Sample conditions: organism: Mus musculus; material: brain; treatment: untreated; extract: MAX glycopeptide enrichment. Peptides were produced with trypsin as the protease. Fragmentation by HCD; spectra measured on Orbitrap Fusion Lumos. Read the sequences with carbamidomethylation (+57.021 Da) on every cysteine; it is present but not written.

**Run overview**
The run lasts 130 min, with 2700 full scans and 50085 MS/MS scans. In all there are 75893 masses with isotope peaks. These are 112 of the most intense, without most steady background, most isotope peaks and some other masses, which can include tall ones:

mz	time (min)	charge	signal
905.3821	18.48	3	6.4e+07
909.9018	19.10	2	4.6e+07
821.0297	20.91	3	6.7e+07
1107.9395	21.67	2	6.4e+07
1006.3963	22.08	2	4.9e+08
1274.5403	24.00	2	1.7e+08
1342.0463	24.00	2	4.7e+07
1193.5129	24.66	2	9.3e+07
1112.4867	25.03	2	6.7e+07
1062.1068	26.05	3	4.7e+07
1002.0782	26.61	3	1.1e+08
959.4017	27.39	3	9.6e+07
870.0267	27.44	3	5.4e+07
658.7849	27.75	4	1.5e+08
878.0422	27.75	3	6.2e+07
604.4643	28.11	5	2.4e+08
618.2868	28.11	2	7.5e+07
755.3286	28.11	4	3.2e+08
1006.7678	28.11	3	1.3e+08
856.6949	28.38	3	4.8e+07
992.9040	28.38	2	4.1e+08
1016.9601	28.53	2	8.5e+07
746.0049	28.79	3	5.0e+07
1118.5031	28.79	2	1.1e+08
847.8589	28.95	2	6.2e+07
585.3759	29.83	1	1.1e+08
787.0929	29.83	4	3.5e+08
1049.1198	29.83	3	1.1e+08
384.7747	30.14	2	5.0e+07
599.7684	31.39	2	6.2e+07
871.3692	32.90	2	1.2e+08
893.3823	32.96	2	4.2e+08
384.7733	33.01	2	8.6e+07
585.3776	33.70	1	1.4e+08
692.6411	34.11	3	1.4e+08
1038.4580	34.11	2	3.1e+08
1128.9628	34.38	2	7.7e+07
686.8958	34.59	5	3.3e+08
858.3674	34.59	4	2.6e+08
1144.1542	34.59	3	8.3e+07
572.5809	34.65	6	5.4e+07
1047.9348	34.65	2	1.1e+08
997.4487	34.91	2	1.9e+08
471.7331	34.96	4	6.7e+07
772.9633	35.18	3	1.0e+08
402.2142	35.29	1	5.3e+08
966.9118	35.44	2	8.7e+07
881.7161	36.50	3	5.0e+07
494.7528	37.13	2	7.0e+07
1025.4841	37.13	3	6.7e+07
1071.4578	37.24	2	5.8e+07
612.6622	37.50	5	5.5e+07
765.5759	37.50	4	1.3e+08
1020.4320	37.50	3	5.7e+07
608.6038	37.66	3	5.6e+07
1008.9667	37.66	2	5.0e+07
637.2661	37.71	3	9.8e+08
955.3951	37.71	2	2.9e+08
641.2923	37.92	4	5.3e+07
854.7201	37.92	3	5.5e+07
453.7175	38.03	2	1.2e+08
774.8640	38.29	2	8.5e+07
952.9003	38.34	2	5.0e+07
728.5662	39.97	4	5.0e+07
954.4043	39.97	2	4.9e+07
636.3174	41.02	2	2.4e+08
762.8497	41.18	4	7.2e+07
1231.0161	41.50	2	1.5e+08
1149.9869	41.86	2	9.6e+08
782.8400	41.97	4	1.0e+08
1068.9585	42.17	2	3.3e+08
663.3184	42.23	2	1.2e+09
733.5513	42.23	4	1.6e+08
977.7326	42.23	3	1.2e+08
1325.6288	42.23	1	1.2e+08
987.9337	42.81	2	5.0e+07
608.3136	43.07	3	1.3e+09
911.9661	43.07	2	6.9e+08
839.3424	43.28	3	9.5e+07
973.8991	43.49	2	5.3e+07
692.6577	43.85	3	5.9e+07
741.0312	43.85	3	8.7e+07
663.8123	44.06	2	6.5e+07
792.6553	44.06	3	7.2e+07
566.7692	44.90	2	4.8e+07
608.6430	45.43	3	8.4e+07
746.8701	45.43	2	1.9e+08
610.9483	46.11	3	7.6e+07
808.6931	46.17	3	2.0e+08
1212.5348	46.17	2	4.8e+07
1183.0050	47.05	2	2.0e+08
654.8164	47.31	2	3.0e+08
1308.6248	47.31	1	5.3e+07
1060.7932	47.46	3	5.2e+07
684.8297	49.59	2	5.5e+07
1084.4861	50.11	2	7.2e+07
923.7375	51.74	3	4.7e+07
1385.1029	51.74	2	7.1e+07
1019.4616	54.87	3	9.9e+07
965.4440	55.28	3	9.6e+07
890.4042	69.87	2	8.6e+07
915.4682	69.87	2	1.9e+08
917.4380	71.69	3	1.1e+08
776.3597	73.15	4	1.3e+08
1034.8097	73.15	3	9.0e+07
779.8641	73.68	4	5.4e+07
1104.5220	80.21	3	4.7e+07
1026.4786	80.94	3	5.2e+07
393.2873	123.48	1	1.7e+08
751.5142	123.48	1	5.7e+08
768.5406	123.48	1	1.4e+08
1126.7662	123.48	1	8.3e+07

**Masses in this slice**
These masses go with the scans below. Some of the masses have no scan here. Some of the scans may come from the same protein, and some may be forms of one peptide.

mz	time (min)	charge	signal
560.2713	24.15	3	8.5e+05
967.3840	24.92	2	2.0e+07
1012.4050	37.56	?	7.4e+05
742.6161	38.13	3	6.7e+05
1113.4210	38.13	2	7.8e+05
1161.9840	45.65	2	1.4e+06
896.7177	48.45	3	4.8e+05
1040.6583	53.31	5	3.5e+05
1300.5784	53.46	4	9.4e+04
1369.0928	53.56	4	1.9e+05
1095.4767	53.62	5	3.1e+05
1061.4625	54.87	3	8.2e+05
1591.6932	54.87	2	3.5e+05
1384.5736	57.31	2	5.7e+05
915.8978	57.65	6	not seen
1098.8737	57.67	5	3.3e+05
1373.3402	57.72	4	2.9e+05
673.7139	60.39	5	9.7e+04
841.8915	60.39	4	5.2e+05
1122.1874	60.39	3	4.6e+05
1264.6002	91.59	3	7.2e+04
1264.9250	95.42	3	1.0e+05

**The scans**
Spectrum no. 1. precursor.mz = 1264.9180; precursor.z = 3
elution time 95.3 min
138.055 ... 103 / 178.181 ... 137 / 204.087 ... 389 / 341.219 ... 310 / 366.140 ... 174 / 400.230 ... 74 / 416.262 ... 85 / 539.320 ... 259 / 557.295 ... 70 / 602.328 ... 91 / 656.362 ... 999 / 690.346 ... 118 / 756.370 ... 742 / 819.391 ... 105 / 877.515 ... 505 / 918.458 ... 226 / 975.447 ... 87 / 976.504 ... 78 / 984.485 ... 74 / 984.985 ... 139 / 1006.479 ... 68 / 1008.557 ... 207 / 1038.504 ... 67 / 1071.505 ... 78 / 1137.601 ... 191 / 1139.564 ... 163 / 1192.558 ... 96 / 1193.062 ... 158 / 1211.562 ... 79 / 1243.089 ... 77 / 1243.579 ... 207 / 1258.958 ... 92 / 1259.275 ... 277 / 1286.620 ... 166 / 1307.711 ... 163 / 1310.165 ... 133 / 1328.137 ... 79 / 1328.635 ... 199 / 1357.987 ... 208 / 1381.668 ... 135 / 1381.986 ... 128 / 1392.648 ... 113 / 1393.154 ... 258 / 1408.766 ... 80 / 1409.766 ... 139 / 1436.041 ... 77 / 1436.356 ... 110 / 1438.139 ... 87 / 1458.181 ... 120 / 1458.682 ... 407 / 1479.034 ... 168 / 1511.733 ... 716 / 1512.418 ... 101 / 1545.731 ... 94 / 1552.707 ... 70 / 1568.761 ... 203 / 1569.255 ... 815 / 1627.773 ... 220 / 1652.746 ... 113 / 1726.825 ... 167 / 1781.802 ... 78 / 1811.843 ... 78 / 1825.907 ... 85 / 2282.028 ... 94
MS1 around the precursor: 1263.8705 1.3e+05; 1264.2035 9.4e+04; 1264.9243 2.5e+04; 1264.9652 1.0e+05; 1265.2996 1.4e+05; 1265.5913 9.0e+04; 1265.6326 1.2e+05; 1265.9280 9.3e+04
Plausible peptides:
1) IYEGQVEVN[Deamidated]GGEYNVESIDGQPGAFTCYLDAGLAR (confidence 55%)
2) IYEGQVEVNGGEYN[Deamidated]VESIDGQPGAFTCYLDAGLAR (confidence 30%)
Annotation for the first candidate: 416.26 = y4; 602.33 = y6; 690.35 = b6; 756.37 = y14^2; 819.39 = b7; 918.46 = b8; 1006.48 = y19^2; 1038.50 = y9; 1139.56 = y10; 1286.62 = y11; 1438.14 = y27^2; 1511.73 = y14; 1652.75 = b15; 1781.80 = b16; 1811.84 = y17; 2282.03 = b21

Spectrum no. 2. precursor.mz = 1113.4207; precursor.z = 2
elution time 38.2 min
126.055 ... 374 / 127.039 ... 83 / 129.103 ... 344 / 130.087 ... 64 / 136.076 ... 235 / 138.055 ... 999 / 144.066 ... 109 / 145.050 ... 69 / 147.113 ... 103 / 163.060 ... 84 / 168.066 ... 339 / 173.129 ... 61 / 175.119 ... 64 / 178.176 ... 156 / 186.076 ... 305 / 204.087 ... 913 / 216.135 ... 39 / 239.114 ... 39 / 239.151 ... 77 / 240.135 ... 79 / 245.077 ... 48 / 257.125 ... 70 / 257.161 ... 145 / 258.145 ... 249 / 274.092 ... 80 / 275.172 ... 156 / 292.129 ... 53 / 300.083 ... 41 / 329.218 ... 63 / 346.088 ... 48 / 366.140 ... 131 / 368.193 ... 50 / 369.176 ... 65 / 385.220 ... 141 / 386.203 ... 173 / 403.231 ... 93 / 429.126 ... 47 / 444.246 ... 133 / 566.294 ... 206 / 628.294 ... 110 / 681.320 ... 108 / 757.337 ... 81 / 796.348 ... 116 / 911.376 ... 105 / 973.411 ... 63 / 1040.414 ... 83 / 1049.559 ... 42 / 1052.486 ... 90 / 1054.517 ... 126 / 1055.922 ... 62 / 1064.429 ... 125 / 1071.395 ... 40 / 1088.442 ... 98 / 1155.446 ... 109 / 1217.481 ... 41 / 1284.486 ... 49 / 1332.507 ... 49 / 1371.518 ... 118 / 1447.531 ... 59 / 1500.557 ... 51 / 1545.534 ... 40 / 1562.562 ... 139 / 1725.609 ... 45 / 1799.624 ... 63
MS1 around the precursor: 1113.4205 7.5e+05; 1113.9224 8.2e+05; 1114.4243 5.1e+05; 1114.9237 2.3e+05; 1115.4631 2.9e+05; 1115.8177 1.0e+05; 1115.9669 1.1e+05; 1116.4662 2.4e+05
Plausible peptides:
1) KSLDS[Phospho]DESEDEDDDYQQK (confidence 95%)
Annotation: 129.10 = y1-H2O; 130.09 = y1-NH3; 136.08 = imm(Y); 147.11 = y1; 216.14 = b2; 257.16 = y2-H2O; 258.15 = y2-NH3; 275.17 = y2; 329.22 = b3; 346.09 = int(DDD); 385.22 = y3-H2O; 386.20 = y3-NH3; 403.23 = y3; 444.25 = b4; 566.29 = y4; 628.29 = b6-H3PO4; 681.32 = y5; 757.34 = b7-H3PO4; 796.35 = y6; 911.38 = y7; 973.41 = b9-H3PO4; 1040.41 = y8; 1064.43 = p-H3PO4^2; 1071.40 = b9; 1088.44 = b10-H3PO4; 1155.45 = y9; 1217.48 = b11-H3PO4; 1284.49 = y10; 1332.51 = b12-H3PO4; 1371.52 = y11; 1447.53 = b13-H3PO4; 1500.56 = y12; 1562.56 = b14-H3PO4; 1799.62 = y15-H3PO4

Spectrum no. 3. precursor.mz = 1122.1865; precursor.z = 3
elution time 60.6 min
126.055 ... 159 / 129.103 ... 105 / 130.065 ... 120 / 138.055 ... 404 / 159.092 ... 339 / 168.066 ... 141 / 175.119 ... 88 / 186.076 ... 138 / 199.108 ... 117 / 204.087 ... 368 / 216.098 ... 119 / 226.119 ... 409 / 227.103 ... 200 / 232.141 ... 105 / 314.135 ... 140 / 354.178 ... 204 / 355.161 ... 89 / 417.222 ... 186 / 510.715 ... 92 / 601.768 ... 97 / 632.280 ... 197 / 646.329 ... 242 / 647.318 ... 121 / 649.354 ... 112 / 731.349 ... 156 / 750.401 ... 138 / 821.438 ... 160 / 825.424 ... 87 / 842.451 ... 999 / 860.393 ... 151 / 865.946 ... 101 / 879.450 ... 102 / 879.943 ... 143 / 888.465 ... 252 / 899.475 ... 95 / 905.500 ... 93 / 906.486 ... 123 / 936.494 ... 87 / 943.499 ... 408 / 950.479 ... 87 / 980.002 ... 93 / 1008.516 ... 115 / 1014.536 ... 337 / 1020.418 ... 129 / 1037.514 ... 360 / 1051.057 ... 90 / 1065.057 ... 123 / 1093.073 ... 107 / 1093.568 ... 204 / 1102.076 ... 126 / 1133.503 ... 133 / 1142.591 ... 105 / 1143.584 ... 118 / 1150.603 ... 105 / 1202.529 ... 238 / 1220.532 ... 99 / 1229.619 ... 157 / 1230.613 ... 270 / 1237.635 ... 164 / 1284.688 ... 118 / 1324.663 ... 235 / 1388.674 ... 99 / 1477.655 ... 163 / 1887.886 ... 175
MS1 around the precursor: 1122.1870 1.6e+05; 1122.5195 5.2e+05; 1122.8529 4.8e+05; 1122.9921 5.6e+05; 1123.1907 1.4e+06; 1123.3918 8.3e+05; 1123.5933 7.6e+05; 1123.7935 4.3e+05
Plausible peptides:
1) EHEHVVECISWAPESSYSSISEATGSETKK (confidence 98%)
Annotation: 129.10 = y1-H2O; 159.09 = imm(W); 314.14 = int(PES); 510.72 = b8^2; 601.77 = b10-H2O^2; 632.28 = b5; 649.35 = y6; 731.35 = b6; 750.40 = y7; 821.44 = y8; 860.39 = b7; 950.48 = y9; 1020.42 = b8; 1037.51 = y10; 1133.50 = b9; 1150.60 = y11; 1202.53 = b10-H2O; 1220.53 = b10; 1237.64 = y12; 1324.66 = y13; 1477.66 = b12; 1887.89 = y18

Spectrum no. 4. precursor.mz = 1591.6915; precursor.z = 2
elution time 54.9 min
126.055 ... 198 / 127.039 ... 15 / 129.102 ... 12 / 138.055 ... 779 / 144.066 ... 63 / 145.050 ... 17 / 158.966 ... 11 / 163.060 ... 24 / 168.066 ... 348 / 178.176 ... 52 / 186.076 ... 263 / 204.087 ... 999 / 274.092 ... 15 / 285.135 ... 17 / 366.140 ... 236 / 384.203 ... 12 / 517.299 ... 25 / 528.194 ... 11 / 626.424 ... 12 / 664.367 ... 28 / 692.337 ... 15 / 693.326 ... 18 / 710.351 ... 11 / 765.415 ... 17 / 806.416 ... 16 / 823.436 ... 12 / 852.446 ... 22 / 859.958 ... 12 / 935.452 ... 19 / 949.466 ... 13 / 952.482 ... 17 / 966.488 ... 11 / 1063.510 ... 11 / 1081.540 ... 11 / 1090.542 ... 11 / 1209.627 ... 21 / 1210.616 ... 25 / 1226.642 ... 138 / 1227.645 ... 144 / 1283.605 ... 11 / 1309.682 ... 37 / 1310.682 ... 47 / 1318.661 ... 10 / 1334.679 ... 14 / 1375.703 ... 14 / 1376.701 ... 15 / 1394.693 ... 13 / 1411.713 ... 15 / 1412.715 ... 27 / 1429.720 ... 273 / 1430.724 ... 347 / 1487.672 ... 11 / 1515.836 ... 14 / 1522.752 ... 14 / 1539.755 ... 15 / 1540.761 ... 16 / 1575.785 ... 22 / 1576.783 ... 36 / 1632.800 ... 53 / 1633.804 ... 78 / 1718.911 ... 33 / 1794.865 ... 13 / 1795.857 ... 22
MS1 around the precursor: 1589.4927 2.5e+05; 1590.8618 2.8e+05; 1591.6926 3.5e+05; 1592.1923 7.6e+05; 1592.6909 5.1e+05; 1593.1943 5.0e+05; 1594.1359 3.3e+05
Plausible peptides:
1) FINSTFLEQK with an N-glycan of about 1956 Da, composition not settled (confidence 90%)
Annotation: 129.10 = y1-H2O; 138.06 = HexNAc fragment oxonium; 144.07 = HexNAc fragment oxonium; 168.07 = HexNAc-2H2O oxonium; 186.08 = HexNAc-H2O oxonium; 204.09 = HexNAc oxonium; 366.14 = HexHexNAc oxonium; 517.30 = y4; 528.19 = Hex2HexNAc oxonium; 664.37 = y5; 692.34 = b6-H2O; 693.33 = b6-NH3; 710.35 = b6; 765.42 = y6; 806.42 = b7-NH3; 823.44 = b7; 852.45 = y7; 935.45 = b8-NH3; 949.47 = y8-NH3; 952.48 = b8; 966.49 = y8; 1063.51 = b9-NH3; 1226.64 = Y0; 1227.65 = Y0 isotope; 1429.72 = Y1; 1430.72 = Y1 isotope; 1575.79 = Y1+Fuc; 1576.78 = Y1+Fuc isotope; 1632.80 = Y2; 1633.80 = Y2 isotope; 1794.87 = Y3; 1795.86 = Y3 isotope

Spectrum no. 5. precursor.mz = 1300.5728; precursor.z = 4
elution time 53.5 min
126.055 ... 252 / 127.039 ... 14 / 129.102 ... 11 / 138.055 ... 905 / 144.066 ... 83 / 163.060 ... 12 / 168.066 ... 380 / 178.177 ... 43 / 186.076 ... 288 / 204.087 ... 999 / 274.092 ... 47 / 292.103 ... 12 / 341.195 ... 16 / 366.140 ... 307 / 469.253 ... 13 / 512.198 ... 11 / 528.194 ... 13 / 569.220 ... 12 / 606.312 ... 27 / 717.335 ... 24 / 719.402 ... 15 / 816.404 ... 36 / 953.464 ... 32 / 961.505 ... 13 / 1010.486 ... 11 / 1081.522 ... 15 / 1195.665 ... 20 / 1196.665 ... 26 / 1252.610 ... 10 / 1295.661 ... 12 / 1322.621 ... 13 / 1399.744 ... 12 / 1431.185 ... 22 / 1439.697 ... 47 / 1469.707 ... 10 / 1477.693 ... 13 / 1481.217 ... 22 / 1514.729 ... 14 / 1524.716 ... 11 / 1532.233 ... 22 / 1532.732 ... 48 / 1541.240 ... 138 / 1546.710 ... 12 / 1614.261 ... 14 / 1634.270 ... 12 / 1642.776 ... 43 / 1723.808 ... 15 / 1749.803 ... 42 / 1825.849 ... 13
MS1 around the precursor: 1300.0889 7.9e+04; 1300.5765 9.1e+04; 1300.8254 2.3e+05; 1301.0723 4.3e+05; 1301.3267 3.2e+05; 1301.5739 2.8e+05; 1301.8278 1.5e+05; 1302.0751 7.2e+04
Plausible peptides:
1) VFFGEHVHGATINFTMENQIHQHGK with an N-glycan of about 2321 Da, composition not settled (confidence 90%)
Annotation: 129.10 = y1-H2O; 138.06 = HexNAc fragment oxonium; 144.07 = HexNAc fragment oxonium; 168.07 = HexNAc-2H2O oxonium; 186.08 = HexNAc-H2O oxonium; 204.09 = HexNAc oxonium; 341.20 = y3; 366.14 = HexHexNAc oxonium; 469.25 = y4; 512.20 = HexHexNAcFuc oxonium; 528.19 = Hex2HexNAc oxonium; 606.31 = y5; 717.34 = b6; 719.40 = y6; 816.40 = b7; 953.46 = b8; 961.51 = y8; 1010.49 = b9; 1081.52 = b10; 1295.66 = b12; 1322.62 = y11; 1439.70 = Y0^2; 1469.71 = y12; 1541.24 = Y1^2; 1614.26 = Y1+Fuc^2; 1642.78 = Y2^2; 1723.81 = Y3^2

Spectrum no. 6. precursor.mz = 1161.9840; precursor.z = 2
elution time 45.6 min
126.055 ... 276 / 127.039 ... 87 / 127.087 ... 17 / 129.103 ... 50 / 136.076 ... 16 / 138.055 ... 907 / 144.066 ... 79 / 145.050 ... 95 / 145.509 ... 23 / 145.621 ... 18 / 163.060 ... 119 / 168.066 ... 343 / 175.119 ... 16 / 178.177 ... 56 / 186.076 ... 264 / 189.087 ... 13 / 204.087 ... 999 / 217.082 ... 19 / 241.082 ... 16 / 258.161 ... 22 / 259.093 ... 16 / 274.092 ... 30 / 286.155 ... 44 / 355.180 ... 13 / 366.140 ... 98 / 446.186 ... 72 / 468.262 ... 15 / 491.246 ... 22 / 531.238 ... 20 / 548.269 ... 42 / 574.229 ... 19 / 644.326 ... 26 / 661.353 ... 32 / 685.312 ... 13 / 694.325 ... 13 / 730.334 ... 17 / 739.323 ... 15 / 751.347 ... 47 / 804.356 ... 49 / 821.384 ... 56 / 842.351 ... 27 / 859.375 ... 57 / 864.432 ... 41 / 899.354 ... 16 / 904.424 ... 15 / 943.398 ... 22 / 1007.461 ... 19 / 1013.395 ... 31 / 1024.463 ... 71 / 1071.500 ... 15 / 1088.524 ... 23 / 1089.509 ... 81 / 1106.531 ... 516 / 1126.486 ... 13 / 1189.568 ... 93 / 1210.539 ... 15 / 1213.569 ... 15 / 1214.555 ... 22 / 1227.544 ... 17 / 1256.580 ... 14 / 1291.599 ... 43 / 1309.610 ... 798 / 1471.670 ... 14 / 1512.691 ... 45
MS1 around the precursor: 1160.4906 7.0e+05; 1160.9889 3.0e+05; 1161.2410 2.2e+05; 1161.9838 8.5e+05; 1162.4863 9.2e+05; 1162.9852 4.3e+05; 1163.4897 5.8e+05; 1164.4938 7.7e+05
Plausible peptides:
1) VWCLGN[Glycan:HexNAc2Hex5]ETK (confidence 90%)
Annotation: 129.10 = y1-H2O; 138.06 = HexNAc fragment oxonium; 144.07 = HexNAc fragment oxonium; 168.07 = HexNAc-2H2O oxonium; 186.08 = HexNAc-H2O oxonium; 204.09 = HexNAc oxonium; 258.16 = a2; 286.16 = b2; 366.14 = HexHexNAc oxonium; 446.19 = b3; 491.25 = y4; 531.24 = y5-NH3; 548.27 = y5; 644.33 = y6-NH3; 661.35 = y6; 730.33 = b6; 804.36 = y7-NH3; 821.38 = y7; 842.35 = b7-NH3; 859.38 = b7; 943.40 = b8-NH3; 1007.46 = y8; 1106.53 = Y0; 1309.61 = Y1; 1512.69 = Y2

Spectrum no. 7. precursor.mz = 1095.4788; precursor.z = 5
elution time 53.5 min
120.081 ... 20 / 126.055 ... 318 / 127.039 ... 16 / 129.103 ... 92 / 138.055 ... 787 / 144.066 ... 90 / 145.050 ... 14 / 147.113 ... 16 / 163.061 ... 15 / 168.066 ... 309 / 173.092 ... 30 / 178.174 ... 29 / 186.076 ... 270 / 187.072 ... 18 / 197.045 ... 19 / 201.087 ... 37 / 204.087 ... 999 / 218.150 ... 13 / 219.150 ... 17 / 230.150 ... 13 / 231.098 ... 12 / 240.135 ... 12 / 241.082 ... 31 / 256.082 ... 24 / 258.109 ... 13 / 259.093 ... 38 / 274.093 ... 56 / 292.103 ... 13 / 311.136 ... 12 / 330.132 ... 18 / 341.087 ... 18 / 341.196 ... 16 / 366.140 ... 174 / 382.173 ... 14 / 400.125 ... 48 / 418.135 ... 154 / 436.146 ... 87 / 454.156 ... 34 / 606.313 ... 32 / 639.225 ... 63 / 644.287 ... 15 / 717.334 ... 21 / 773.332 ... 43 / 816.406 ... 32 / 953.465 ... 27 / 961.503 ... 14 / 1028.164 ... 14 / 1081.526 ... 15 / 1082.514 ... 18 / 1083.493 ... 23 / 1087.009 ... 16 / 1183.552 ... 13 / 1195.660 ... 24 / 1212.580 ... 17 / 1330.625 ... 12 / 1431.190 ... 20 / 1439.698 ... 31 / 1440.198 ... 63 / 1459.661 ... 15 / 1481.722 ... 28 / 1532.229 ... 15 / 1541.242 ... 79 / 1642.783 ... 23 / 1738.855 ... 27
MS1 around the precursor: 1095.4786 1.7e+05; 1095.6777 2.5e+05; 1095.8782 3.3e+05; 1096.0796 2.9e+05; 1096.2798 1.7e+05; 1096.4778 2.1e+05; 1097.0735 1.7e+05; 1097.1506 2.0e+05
Plausible peptides:
1) VFFGEHVHGATINFTMENQIHQHGK plus an N-glycan near 2595 Da; its composition is open (confidence 90%)
Annotation: 120.08 = imm(F); 129.10 = y1-H2O; 138.06 = HexNAc fragment oxonium; 144.07 = HexNAc fragment oxonium; 147.11 = y1; 168.07 = HexNAc-2H2O oxonium; 173.09 = int(AT); 186.08 = HexNAc-H2O oxonium; 187.07 = int(GE); 204.09 = HexNAc oxonium; 219.15 = a2; 274.09 = NeuAc-H2O oxonium; 292.10 = NeuAc oxonium; 341.20 = y3; 366.14 = HexHexNAc oxonium; 606.31 = y5; 717.33 = b6; 816.41 = b7; 953.47 = b8; 961.50 = y8; 1081.53 = b10; 1439.70 = Y0^2; 1440.20 = Y0^2 isotope; 1541.24 = Y1^2; 1642.78 = Y2^2

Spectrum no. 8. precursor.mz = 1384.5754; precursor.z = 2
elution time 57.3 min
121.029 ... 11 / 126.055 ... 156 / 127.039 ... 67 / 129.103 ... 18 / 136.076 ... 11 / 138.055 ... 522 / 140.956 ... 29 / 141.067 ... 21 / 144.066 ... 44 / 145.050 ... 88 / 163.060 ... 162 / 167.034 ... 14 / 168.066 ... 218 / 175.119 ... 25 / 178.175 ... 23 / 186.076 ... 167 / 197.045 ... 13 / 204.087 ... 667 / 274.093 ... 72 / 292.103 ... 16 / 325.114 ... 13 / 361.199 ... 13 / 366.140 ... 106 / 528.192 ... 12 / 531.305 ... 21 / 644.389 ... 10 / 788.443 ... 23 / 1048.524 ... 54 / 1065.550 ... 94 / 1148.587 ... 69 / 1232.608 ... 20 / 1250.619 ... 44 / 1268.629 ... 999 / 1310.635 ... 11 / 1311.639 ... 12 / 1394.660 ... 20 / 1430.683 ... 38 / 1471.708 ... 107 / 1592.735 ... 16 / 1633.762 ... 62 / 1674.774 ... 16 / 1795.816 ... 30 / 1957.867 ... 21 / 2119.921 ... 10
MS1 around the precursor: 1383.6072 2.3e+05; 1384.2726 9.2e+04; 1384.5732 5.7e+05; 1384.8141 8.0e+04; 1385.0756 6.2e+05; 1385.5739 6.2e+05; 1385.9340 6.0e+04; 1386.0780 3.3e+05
Plausible peptides:
1) YNGSLGLWR with an N-glycan of about 1703 Da, composition not settled (confidence 90%)
Annotation: 136.08 = imm(Y); 138.06 = HexNAc fragment oxonium; 144.07 = HexNAc fragment oxonium; 168.07 = HexNAc-2H2O oxonium; 175.12 = y1; 186.08 = HexNAc-H2O oxonium; 204.09 = HexNAc oxonium; 361.20 = y2; 366.14 = HexHexNAc oxonium; 528.19 = Hex2HexNAc oxonium; 531.31 = y4; 644.39 = y5; 788.44 = y7; 1065.55 = Y0; 1268.63 = Y1; 1471.71 = Y2; 1633.76 = Y3; 1795.82 = Y4; 1957.87 = Y5

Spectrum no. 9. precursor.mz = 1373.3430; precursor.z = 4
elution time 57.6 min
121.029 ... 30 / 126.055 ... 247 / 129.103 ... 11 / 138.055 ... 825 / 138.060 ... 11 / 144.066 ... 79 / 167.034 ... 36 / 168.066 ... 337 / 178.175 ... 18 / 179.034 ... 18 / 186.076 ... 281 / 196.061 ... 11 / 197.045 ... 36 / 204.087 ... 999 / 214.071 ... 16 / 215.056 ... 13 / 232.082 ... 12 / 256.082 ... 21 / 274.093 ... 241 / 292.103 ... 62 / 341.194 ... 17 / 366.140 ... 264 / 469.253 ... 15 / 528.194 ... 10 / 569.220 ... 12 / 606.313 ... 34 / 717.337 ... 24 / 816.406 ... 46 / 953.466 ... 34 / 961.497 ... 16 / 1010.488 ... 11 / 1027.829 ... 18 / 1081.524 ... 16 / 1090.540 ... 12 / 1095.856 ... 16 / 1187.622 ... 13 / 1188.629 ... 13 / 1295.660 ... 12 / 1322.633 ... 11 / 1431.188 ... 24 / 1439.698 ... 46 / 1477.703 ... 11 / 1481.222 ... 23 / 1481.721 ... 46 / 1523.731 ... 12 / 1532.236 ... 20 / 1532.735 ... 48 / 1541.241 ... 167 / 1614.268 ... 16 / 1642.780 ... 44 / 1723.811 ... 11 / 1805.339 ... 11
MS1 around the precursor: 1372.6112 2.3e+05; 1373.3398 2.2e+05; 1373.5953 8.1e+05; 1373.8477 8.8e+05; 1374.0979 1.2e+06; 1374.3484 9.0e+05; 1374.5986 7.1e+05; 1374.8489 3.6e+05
Plausible peptides:
1) VFFGEHVHGATINFTMENQIHQHGK plus an N-glycan near 2612 Da; its composition is open (confidence 90%)
Annotation: 129.10 = y1-H2O; 138.06 = HexNAc fragment oxonium; 144.07 = HexNAc fragment oxonium; 168.07 = HexNAc-2H2O oxonium; 186.08 = HexNAc-H2O oxonium; 204.09 = HexNAc oxonium; 274.09 = NeuAc-H2O oxonium; 292.10 = NeuAc oxonium; 341.19 = y3; 366.14 = HexHexNAc oxonium; 469.25 = y4; 528.19 = Hex2HexNAc oxonium; 606.31 = y5; 717.34 = b6; 816.41 = b7; 953.47 = b8; 961.50 = y8; 1010.49 = b9; 1027.83 = Y1^3; 1081.52 = b10; 1090.54 = y9; 1295.66 = b12; 1322.63 = y11; 1439.70 = Y0^2; 1541.24 = Y1^2; 1614.27 = Y1+Fuc^2; 1642.78 = Y2^2; 1723.81 = Y3^2

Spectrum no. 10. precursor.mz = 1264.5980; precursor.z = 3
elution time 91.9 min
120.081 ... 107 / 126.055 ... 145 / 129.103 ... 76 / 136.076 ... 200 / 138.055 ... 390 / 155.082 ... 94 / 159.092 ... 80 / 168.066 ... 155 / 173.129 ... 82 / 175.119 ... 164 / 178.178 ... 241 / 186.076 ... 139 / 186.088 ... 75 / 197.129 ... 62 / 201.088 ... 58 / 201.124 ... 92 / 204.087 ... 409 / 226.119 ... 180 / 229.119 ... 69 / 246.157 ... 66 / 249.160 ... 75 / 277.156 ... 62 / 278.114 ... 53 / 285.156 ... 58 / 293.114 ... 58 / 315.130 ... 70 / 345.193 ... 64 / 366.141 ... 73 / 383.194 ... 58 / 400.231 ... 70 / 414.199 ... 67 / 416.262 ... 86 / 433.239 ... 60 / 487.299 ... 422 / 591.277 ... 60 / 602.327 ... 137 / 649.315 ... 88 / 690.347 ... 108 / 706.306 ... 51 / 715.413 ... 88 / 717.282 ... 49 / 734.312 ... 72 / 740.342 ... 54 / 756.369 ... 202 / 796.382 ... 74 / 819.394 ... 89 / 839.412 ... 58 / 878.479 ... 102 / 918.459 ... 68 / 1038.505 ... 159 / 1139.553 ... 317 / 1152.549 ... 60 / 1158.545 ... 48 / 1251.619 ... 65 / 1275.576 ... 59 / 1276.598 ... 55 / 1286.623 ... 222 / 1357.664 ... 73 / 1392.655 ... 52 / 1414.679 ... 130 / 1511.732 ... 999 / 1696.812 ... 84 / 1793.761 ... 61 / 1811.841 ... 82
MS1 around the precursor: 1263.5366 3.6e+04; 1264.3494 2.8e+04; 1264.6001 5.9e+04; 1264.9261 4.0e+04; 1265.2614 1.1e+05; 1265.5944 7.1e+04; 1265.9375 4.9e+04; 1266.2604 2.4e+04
Plausible peptides:
1) IYEGQVEVNGGEYNVESIDGQPGAFTCYLDAGLAR (confidence 99%)
Annotation: 120.08 = imm(F); 136.08 = imm(Y); 155.08 = int(PG); 173.13 = int(SI-CO); 175.12 = y1; 186.09 = int(GQ); 201.12 = int(SI); 226.12 = int(QP); 229.12 = int(VE); 246.16 = y2; 249.16 = a2; 277.16 = b2; 278.11 = int(YN); 285.16 = int(GQV); 293.11 = int(YE); 315.13 = int(EGQ); 414.20 = int(EGQV); 416.26 = y4; 487.30 = y5; 591.28 = b5; 602.33 = y6; 690.35 = b6; 715.41 = y7; 756.37 = y14^2; 819.39 = b7; 878.48 = y8; 918.46 = b8; 1038.51 = y9; 1139.55 = y10; 1275.58 = b12; 1286.62 = y11; 1357.66 = y12; 1414.68 = y13; 1511.73 = y14; 1696.81 = y16; 1811.84 = y17

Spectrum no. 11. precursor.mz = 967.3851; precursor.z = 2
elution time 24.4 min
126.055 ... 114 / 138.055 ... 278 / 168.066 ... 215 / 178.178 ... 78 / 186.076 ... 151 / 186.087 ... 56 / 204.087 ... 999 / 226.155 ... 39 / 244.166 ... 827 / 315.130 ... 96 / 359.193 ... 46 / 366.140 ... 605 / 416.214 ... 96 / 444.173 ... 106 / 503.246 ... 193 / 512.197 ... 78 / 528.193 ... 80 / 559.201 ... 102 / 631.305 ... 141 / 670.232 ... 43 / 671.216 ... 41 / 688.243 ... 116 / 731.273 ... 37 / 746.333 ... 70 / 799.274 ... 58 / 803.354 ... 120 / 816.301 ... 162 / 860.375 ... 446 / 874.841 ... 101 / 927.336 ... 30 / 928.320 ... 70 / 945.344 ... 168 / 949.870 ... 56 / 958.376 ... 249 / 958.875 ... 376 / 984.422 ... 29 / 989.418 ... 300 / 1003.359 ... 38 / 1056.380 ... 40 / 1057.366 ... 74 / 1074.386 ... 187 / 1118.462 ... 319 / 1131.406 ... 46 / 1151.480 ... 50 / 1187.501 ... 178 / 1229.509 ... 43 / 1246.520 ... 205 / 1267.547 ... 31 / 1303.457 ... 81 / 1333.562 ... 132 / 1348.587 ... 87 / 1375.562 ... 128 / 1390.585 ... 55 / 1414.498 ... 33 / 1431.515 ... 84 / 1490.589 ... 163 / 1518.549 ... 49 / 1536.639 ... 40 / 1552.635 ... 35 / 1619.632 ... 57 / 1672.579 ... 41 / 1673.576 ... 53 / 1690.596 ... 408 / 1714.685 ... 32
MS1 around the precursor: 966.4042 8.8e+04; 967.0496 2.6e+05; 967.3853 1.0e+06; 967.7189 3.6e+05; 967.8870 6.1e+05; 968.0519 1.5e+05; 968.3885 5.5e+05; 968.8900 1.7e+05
Plausible peptides:
1) ANEEDEQEEGGDGASGDPK (confidence 99%)
Annotation: 186.09 = b2; 226.16 = y2-H2O; 244.17 = y2; 315.13 = b3; 359.19 = y3; 416.21 = y4; 444.17 = b4; 503.25 = y5; 559.20 = b5; 631.31 = y7; 670.23 = b6-H2O; 671.22 = b6-NH3; 688.24 = b6; 746.33 = y8; 799.27 = b7-NH3; 803.35 = y9; 816.30 = b7; 860.38 = y10; 874.84 = y17^2; 927.34 = b8-H2O; 928.32 = b8-NH3; 945.34 = b8; 958.38 = p-H2O^2; 958.88 = p-NH3^2; 989.42 = y11; 1056.38 = b9-H2O; 1057.37 = b9-NH3; 1074.39 = b9; 1118.46 = y12; 1131.41 = b10; 1246.52 = y13; 1303.46 = b12; 1375.56 = y14; 1414.50 = b14-NH3; 1431.52 = b14; 1490.59 = y15; 1518.55 = b15; 1619.63 = y16; 1672.58 = b17-H2O; 1673.58 = b17-NH3; 1690.60 = b17

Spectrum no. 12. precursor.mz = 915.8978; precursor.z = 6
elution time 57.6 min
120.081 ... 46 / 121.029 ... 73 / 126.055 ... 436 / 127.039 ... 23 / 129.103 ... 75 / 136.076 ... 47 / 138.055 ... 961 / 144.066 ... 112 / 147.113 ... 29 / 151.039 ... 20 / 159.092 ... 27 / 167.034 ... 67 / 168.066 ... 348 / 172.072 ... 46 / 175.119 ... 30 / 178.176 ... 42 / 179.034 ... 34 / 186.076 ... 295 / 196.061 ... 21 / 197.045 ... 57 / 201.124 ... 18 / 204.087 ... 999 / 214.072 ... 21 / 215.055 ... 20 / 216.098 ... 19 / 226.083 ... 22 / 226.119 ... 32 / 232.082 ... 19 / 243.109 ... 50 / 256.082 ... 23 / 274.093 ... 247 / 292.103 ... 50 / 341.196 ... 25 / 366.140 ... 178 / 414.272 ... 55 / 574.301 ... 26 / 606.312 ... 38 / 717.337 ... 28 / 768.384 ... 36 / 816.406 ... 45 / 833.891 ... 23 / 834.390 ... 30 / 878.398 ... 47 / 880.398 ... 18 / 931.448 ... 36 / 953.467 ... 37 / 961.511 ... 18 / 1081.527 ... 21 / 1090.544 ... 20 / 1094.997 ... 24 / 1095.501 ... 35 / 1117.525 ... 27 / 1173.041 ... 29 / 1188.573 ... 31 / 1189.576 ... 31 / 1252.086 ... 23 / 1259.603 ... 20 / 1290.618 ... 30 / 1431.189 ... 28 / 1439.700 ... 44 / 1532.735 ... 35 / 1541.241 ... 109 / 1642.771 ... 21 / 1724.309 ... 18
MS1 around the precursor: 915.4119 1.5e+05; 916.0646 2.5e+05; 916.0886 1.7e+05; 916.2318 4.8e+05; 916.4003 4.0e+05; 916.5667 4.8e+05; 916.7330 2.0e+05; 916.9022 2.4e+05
Plausible peptides:
1) VFFGEHVHGATIN[Glycan:HexNAc6Hex5NeuAc2]FTMENQIHQHGK at M+1 (confidence 90%)
Annotation: 120.08 = imm(F); 129.10 = y1-H2O; 138.06 = HexNAc fragment oxonium; 144.07 = HexNAc fragment oxonium; 147.11 = y1; 168.07 = HexNAc-2H2O oxonium; 186.08 = HexNAc-H2O oxonium; 204.09 = HexNAc oxonium; 243.11 = int(NQ); 274.09 = NeuAc-H2O oxonium; 292.10 = NeuAc oxonium; 341.20 = y3; 366.14 = HexHexNAc oxonium; 606.31 = y5; 717.34 = b6; 816.41 = b7; 953.47 = b8; 961.51 = y8; 1081.53 = b10; 1090.54 = y9; 1439.70 = Y0^2; 1541.24 = Y1^2; 1642.77 = Y2^2

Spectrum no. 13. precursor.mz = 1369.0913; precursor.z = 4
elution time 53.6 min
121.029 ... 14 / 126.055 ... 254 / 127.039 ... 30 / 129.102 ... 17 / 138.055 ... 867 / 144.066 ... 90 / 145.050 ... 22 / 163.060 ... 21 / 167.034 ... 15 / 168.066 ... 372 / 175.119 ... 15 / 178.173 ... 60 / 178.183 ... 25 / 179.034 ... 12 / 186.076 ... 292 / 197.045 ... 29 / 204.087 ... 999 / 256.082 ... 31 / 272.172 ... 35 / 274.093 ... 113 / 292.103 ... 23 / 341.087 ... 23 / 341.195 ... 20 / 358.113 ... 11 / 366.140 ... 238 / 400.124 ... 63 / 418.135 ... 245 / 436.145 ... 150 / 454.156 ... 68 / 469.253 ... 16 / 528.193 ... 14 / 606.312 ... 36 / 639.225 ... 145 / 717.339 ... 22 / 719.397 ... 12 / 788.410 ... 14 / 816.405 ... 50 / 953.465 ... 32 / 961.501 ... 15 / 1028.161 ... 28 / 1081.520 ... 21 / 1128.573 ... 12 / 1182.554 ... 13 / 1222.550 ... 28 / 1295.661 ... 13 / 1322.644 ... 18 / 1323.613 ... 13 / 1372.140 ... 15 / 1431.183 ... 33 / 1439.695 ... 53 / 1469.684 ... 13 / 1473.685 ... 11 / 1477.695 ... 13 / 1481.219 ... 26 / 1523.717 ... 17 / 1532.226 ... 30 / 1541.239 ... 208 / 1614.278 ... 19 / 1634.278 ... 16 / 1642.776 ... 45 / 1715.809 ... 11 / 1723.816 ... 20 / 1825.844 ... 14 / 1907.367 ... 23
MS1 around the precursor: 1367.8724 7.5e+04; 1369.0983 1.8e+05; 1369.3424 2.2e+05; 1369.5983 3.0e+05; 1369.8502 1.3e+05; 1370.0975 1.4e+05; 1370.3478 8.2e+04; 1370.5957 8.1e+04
Plausible peptides:
1) VFFGEHVHGATIN[Glycan:HexNAc6Hex4Fuc1NeuAc2]FTMENQIHQHGK (confidence 90%)
Annotation: 129.10 = y1-H2O; 138.06 = HexNAc fragment oxonium; 144.07 = HexNAc fragment oxonium; 168.07 = HexNAc-2H2O oxonium; 186.08 = HexNAc-H2O oxonium; 204.09 = HexNAc oxonium; 274.09 = NeuAc-H2O oxonium; 292.10 = NeuAc oxonium; 341.20 = y3; 366.14 = HexHexNAc oxonium; 469.25 = y4; 528.19 = Hex2HexNAc oxonium; 606.31 = y5; 717.34 = b6; 719.40 = y6; 788.41 = a7; 816.41 = b7; 953.47 = b8; 961.50 = y8; 1081.52 = b10; 1295.66 = b12; 1322.64 = y11; 1439.70 = Y0^2; 1469.68 = y12; 1541.24 = Y1^2; 1614.28 = Y1+Fuc^2; 1642.78 = Y2^2; 1715.81 = Y2+Fuc^2; 1723.82 = Y3^2

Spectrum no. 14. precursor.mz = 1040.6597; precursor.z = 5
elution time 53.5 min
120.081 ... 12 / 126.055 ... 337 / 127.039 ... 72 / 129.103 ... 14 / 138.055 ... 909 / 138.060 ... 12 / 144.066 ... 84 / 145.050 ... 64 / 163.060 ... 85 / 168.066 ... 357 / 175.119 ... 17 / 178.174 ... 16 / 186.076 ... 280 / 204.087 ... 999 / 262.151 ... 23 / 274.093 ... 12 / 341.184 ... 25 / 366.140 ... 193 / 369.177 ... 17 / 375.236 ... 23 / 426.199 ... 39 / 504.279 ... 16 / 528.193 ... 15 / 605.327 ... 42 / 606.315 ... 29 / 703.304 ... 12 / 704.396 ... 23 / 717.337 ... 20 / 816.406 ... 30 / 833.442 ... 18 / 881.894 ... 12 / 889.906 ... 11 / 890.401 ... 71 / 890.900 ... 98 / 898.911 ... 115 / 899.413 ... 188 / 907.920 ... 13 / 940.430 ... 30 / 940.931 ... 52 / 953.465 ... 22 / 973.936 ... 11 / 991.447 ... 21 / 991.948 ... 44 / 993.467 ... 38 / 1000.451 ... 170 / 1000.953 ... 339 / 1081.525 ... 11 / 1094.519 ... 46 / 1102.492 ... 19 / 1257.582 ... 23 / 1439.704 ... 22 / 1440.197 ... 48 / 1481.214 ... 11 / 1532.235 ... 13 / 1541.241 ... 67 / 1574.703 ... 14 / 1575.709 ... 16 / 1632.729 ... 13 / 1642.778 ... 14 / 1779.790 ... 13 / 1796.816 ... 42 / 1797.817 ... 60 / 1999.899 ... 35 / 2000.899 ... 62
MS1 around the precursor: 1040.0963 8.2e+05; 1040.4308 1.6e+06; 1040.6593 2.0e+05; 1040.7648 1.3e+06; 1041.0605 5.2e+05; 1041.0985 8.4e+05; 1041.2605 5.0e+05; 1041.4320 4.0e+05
Plausible peptides:
1) VFFGEHVHGATINFTMENQIHQHGK plus an N-glycan near 2321 Da; its composition is open (confidence 90%)
Annotation: 120.08 = imm(F); 129.10 = y1-H2O; 138.06 = HexNAc fragment oxonium; 144.07 = HexNAc fragment oxonium; 168.07 = HexNAc-2H2O oxonium; 186.08 = HexNAc-H2O oxonium; 204.09 = HexNAc oxonium; 366.14 = HexHexNAc oxonium; 528.19 = Hex2HexNAc oxonium; 606.32 = y5; 717.34 = b6; 816.41 = b7; 953.47 = b8; 1081.53 = b10; 1257.58 = Y5^3; 1439.70 = Y0^2; 1440.20 = Y0^2 isotope; 1541.24 = Y1^2; 1642.78 = Y2^2

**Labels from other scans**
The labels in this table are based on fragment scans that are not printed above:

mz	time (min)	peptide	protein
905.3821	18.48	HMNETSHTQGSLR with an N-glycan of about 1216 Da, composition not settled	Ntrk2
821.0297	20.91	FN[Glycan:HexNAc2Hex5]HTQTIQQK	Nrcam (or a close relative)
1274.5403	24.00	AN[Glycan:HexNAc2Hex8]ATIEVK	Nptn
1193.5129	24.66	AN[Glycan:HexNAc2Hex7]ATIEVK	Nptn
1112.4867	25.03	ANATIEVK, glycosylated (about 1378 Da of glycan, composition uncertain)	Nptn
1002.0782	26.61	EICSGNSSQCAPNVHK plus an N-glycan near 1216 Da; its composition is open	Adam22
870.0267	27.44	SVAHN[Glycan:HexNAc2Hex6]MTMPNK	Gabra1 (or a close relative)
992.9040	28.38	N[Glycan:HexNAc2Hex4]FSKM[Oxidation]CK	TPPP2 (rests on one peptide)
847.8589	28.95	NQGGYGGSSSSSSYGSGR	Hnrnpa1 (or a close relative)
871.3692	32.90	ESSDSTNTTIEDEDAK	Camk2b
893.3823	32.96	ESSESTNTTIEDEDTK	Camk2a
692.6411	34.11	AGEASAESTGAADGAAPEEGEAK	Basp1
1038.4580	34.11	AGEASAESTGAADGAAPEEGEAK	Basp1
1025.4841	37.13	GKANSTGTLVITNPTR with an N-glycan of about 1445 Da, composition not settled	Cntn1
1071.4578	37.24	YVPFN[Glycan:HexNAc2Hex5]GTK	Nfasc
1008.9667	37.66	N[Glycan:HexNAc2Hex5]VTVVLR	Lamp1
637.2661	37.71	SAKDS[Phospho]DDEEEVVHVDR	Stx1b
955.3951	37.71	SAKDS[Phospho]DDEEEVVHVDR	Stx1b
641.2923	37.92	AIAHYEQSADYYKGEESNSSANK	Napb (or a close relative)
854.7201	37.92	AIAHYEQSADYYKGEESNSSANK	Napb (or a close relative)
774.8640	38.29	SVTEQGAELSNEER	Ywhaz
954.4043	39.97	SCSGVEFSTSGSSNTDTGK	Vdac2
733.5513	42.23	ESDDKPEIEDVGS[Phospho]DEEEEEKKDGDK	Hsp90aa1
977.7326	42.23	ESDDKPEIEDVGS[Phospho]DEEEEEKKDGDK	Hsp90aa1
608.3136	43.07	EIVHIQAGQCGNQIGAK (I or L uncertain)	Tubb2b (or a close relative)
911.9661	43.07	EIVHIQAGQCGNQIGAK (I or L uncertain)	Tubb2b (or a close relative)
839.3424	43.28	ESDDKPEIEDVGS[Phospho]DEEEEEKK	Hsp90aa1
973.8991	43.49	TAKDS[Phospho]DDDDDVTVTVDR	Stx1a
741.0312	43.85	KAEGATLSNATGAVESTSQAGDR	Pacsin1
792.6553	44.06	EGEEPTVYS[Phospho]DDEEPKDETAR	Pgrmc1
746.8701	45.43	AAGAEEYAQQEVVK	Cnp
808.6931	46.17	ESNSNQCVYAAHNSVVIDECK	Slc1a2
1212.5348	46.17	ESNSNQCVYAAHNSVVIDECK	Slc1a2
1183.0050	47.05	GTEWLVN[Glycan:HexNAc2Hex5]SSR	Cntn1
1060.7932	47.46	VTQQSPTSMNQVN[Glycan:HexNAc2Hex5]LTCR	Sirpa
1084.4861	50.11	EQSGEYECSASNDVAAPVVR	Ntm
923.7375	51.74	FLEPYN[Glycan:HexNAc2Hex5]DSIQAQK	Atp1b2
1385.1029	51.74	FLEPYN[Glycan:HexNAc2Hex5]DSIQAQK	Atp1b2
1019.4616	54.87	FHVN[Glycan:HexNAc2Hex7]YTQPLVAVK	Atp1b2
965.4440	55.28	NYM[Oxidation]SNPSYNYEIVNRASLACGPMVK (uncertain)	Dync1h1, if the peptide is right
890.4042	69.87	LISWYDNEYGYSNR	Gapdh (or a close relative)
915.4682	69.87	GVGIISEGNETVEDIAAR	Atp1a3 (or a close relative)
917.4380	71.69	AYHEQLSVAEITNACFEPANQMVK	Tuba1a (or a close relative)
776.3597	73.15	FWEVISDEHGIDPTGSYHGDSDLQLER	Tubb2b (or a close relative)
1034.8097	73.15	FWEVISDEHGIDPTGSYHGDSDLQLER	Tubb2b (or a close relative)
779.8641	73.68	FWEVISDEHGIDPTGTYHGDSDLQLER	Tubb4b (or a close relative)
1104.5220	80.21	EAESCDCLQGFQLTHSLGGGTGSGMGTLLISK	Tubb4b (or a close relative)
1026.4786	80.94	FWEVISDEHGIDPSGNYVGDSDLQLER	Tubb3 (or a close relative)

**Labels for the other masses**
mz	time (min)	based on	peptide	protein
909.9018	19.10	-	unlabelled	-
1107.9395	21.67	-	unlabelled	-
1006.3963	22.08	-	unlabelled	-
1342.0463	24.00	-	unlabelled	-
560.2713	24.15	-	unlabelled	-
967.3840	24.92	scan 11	ANEEDEQEEGGDGASGDPK	Pdap1
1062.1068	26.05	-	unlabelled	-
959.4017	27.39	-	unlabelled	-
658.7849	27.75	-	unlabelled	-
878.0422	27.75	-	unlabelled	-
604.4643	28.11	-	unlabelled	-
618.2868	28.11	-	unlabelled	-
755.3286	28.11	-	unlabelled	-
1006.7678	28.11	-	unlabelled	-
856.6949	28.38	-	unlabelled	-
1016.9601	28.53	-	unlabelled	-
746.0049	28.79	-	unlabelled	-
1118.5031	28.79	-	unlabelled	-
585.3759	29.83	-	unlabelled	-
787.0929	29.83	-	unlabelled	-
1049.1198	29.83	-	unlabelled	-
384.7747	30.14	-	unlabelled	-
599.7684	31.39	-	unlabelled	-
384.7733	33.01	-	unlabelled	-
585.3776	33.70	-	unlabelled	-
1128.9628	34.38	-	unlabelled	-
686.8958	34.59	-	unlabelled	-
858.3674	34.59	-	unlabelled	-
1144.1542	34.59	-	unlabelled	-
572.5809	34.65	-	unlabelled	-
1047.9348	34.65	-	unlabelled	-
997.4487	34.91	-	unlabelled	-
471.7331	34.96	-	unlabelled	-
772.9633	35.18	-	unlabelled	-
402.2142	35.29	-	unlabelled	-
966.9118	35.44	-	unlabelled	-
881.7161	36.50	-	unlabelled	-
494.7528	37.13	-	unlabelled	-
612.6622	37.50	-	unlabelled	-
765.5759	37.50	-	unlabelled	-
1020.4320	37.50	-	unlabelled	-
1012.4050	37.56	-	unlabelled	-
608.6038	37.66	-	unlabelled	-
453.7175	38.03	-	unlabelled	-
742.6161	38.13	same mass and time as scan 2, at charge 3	KSLDS[Phospho]DESEDEDDDYQQK	Pdap1
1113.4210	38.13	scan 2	KSLDS[Phospho]DESEDEDDDYQQK	Pdap1
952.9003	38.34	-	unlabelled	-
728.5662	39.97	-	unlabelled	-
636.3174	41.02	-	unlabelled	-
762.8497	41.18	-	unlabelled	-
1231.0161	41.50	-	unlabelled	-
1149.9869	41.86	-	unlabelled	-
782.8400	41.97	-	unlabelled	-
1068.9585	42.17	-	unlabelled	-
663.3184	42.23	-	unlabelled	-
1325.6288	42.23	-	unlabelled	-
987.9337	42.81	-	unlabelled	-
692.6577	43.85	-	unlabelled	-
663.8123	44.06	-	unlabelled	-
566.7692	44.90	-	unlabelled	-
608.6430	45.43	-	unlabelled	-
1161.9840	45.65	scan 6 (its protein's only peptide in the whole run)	VWCLGN[Glycan:HexNAc2Hex5]ETK	Robo1 (rests on one peptide)
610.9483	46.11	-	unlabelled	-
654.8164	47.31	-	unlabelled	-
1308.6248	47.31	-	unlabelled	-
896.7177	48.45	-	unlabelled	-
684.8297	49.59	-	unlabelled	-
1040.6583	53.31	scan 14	VFFGEHVHGATINFTMENQIHQHGK carrying about 2321 Da of N-glycan of unsettled composition	Sv2b
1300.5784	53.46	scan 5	VFFGEHVHGATINFTMENQIHQHGK, glycosylated (about 2321 Da of glycan, composition uncertain)	Sv2b
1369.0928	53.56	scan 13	VFFGEHVHGATIN[Glycan:HexNAc6Hex4Fuc1NeuAc2]FTMENQIHQHGK	Sv2b
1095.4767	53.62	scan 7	VFFGEHVHGATINFTMENQIHQHGK, glycosylated (about 2595 Da of glycan, composition uncertain)	Sv2b
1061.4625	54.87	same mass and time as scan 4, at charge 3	FINSTFLEQK, glycosylated (about 1956 Da of glycan, composition uncertain)	Sv2b
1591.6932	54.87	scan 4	FINSTFLEQK plus an N-glycan near 1956 Da; its composition is open	Sv2b
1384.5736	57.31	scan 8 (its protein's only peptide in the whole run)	YNGSLGLWR plus an N-glycan near 1703 Da; its composition is open	Cldnd1 (rests on one peptide)
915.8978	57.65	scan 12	VFFGEHVHGATIN[Glycan:HexNAc6Hex5NeuAc2]FTMENQIHQHGK at M+1	Sv2b
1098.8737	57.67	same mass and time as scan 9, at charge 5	VFFGEHVHGATINFTMENQIHQHGK with an N-glycan of about 2612 Da, composition not settled	Sv2b
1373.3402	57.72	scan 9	VFFGEHVHGATINFTMENQIHQHGK, glycosylated (about 2612 Da of glycan, composition uncertain)	Sv2b
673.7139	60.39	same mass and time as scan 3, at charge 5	EHEHVVECISWAPESSYSSISEATGSETKK	Pafah1b1
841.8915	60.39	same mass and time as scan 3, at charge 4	EHEHVVECISWAPESSYSSISEATGSETKK	Pafah1b1
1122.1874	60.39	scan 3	EHEHVVECISWAPESSYSSISEATGSETKK	Pafah1b1
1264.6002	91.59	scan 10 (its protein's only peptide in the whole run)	IYEGQVEVNGGEYNVESIDGQPGAFTCYLDAGLAR	Rpl5 (rests on one peptide)
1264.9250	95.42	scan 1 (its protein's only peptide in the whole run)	IYEGQVEVN[Deamidated]GGEYNVESIDGQPGAFTCYLDAGLAR (site uncertain)	Rpl5 (rests on one peptide)
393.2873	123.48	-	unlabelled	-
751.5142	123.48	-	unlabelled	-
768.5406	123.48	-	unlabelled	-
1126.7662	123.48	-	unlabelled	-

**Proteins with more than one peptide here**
- Scans 2 and 11: 2 peptides of 28 kDa heat- and acid-stable phosphoprotein (Pdap1, Q3UHX2). These scans cover residues 34-52 and 56-73 of its 181 residues.
- Scans 4, 5, 7, 9, 12, 13 and 14: 2 peptides of Synaptic vesicle glycoprotein 2B (Sv2b, Q8BG39). These scans cover residues 429-453 and 514-523 of its 683 residues.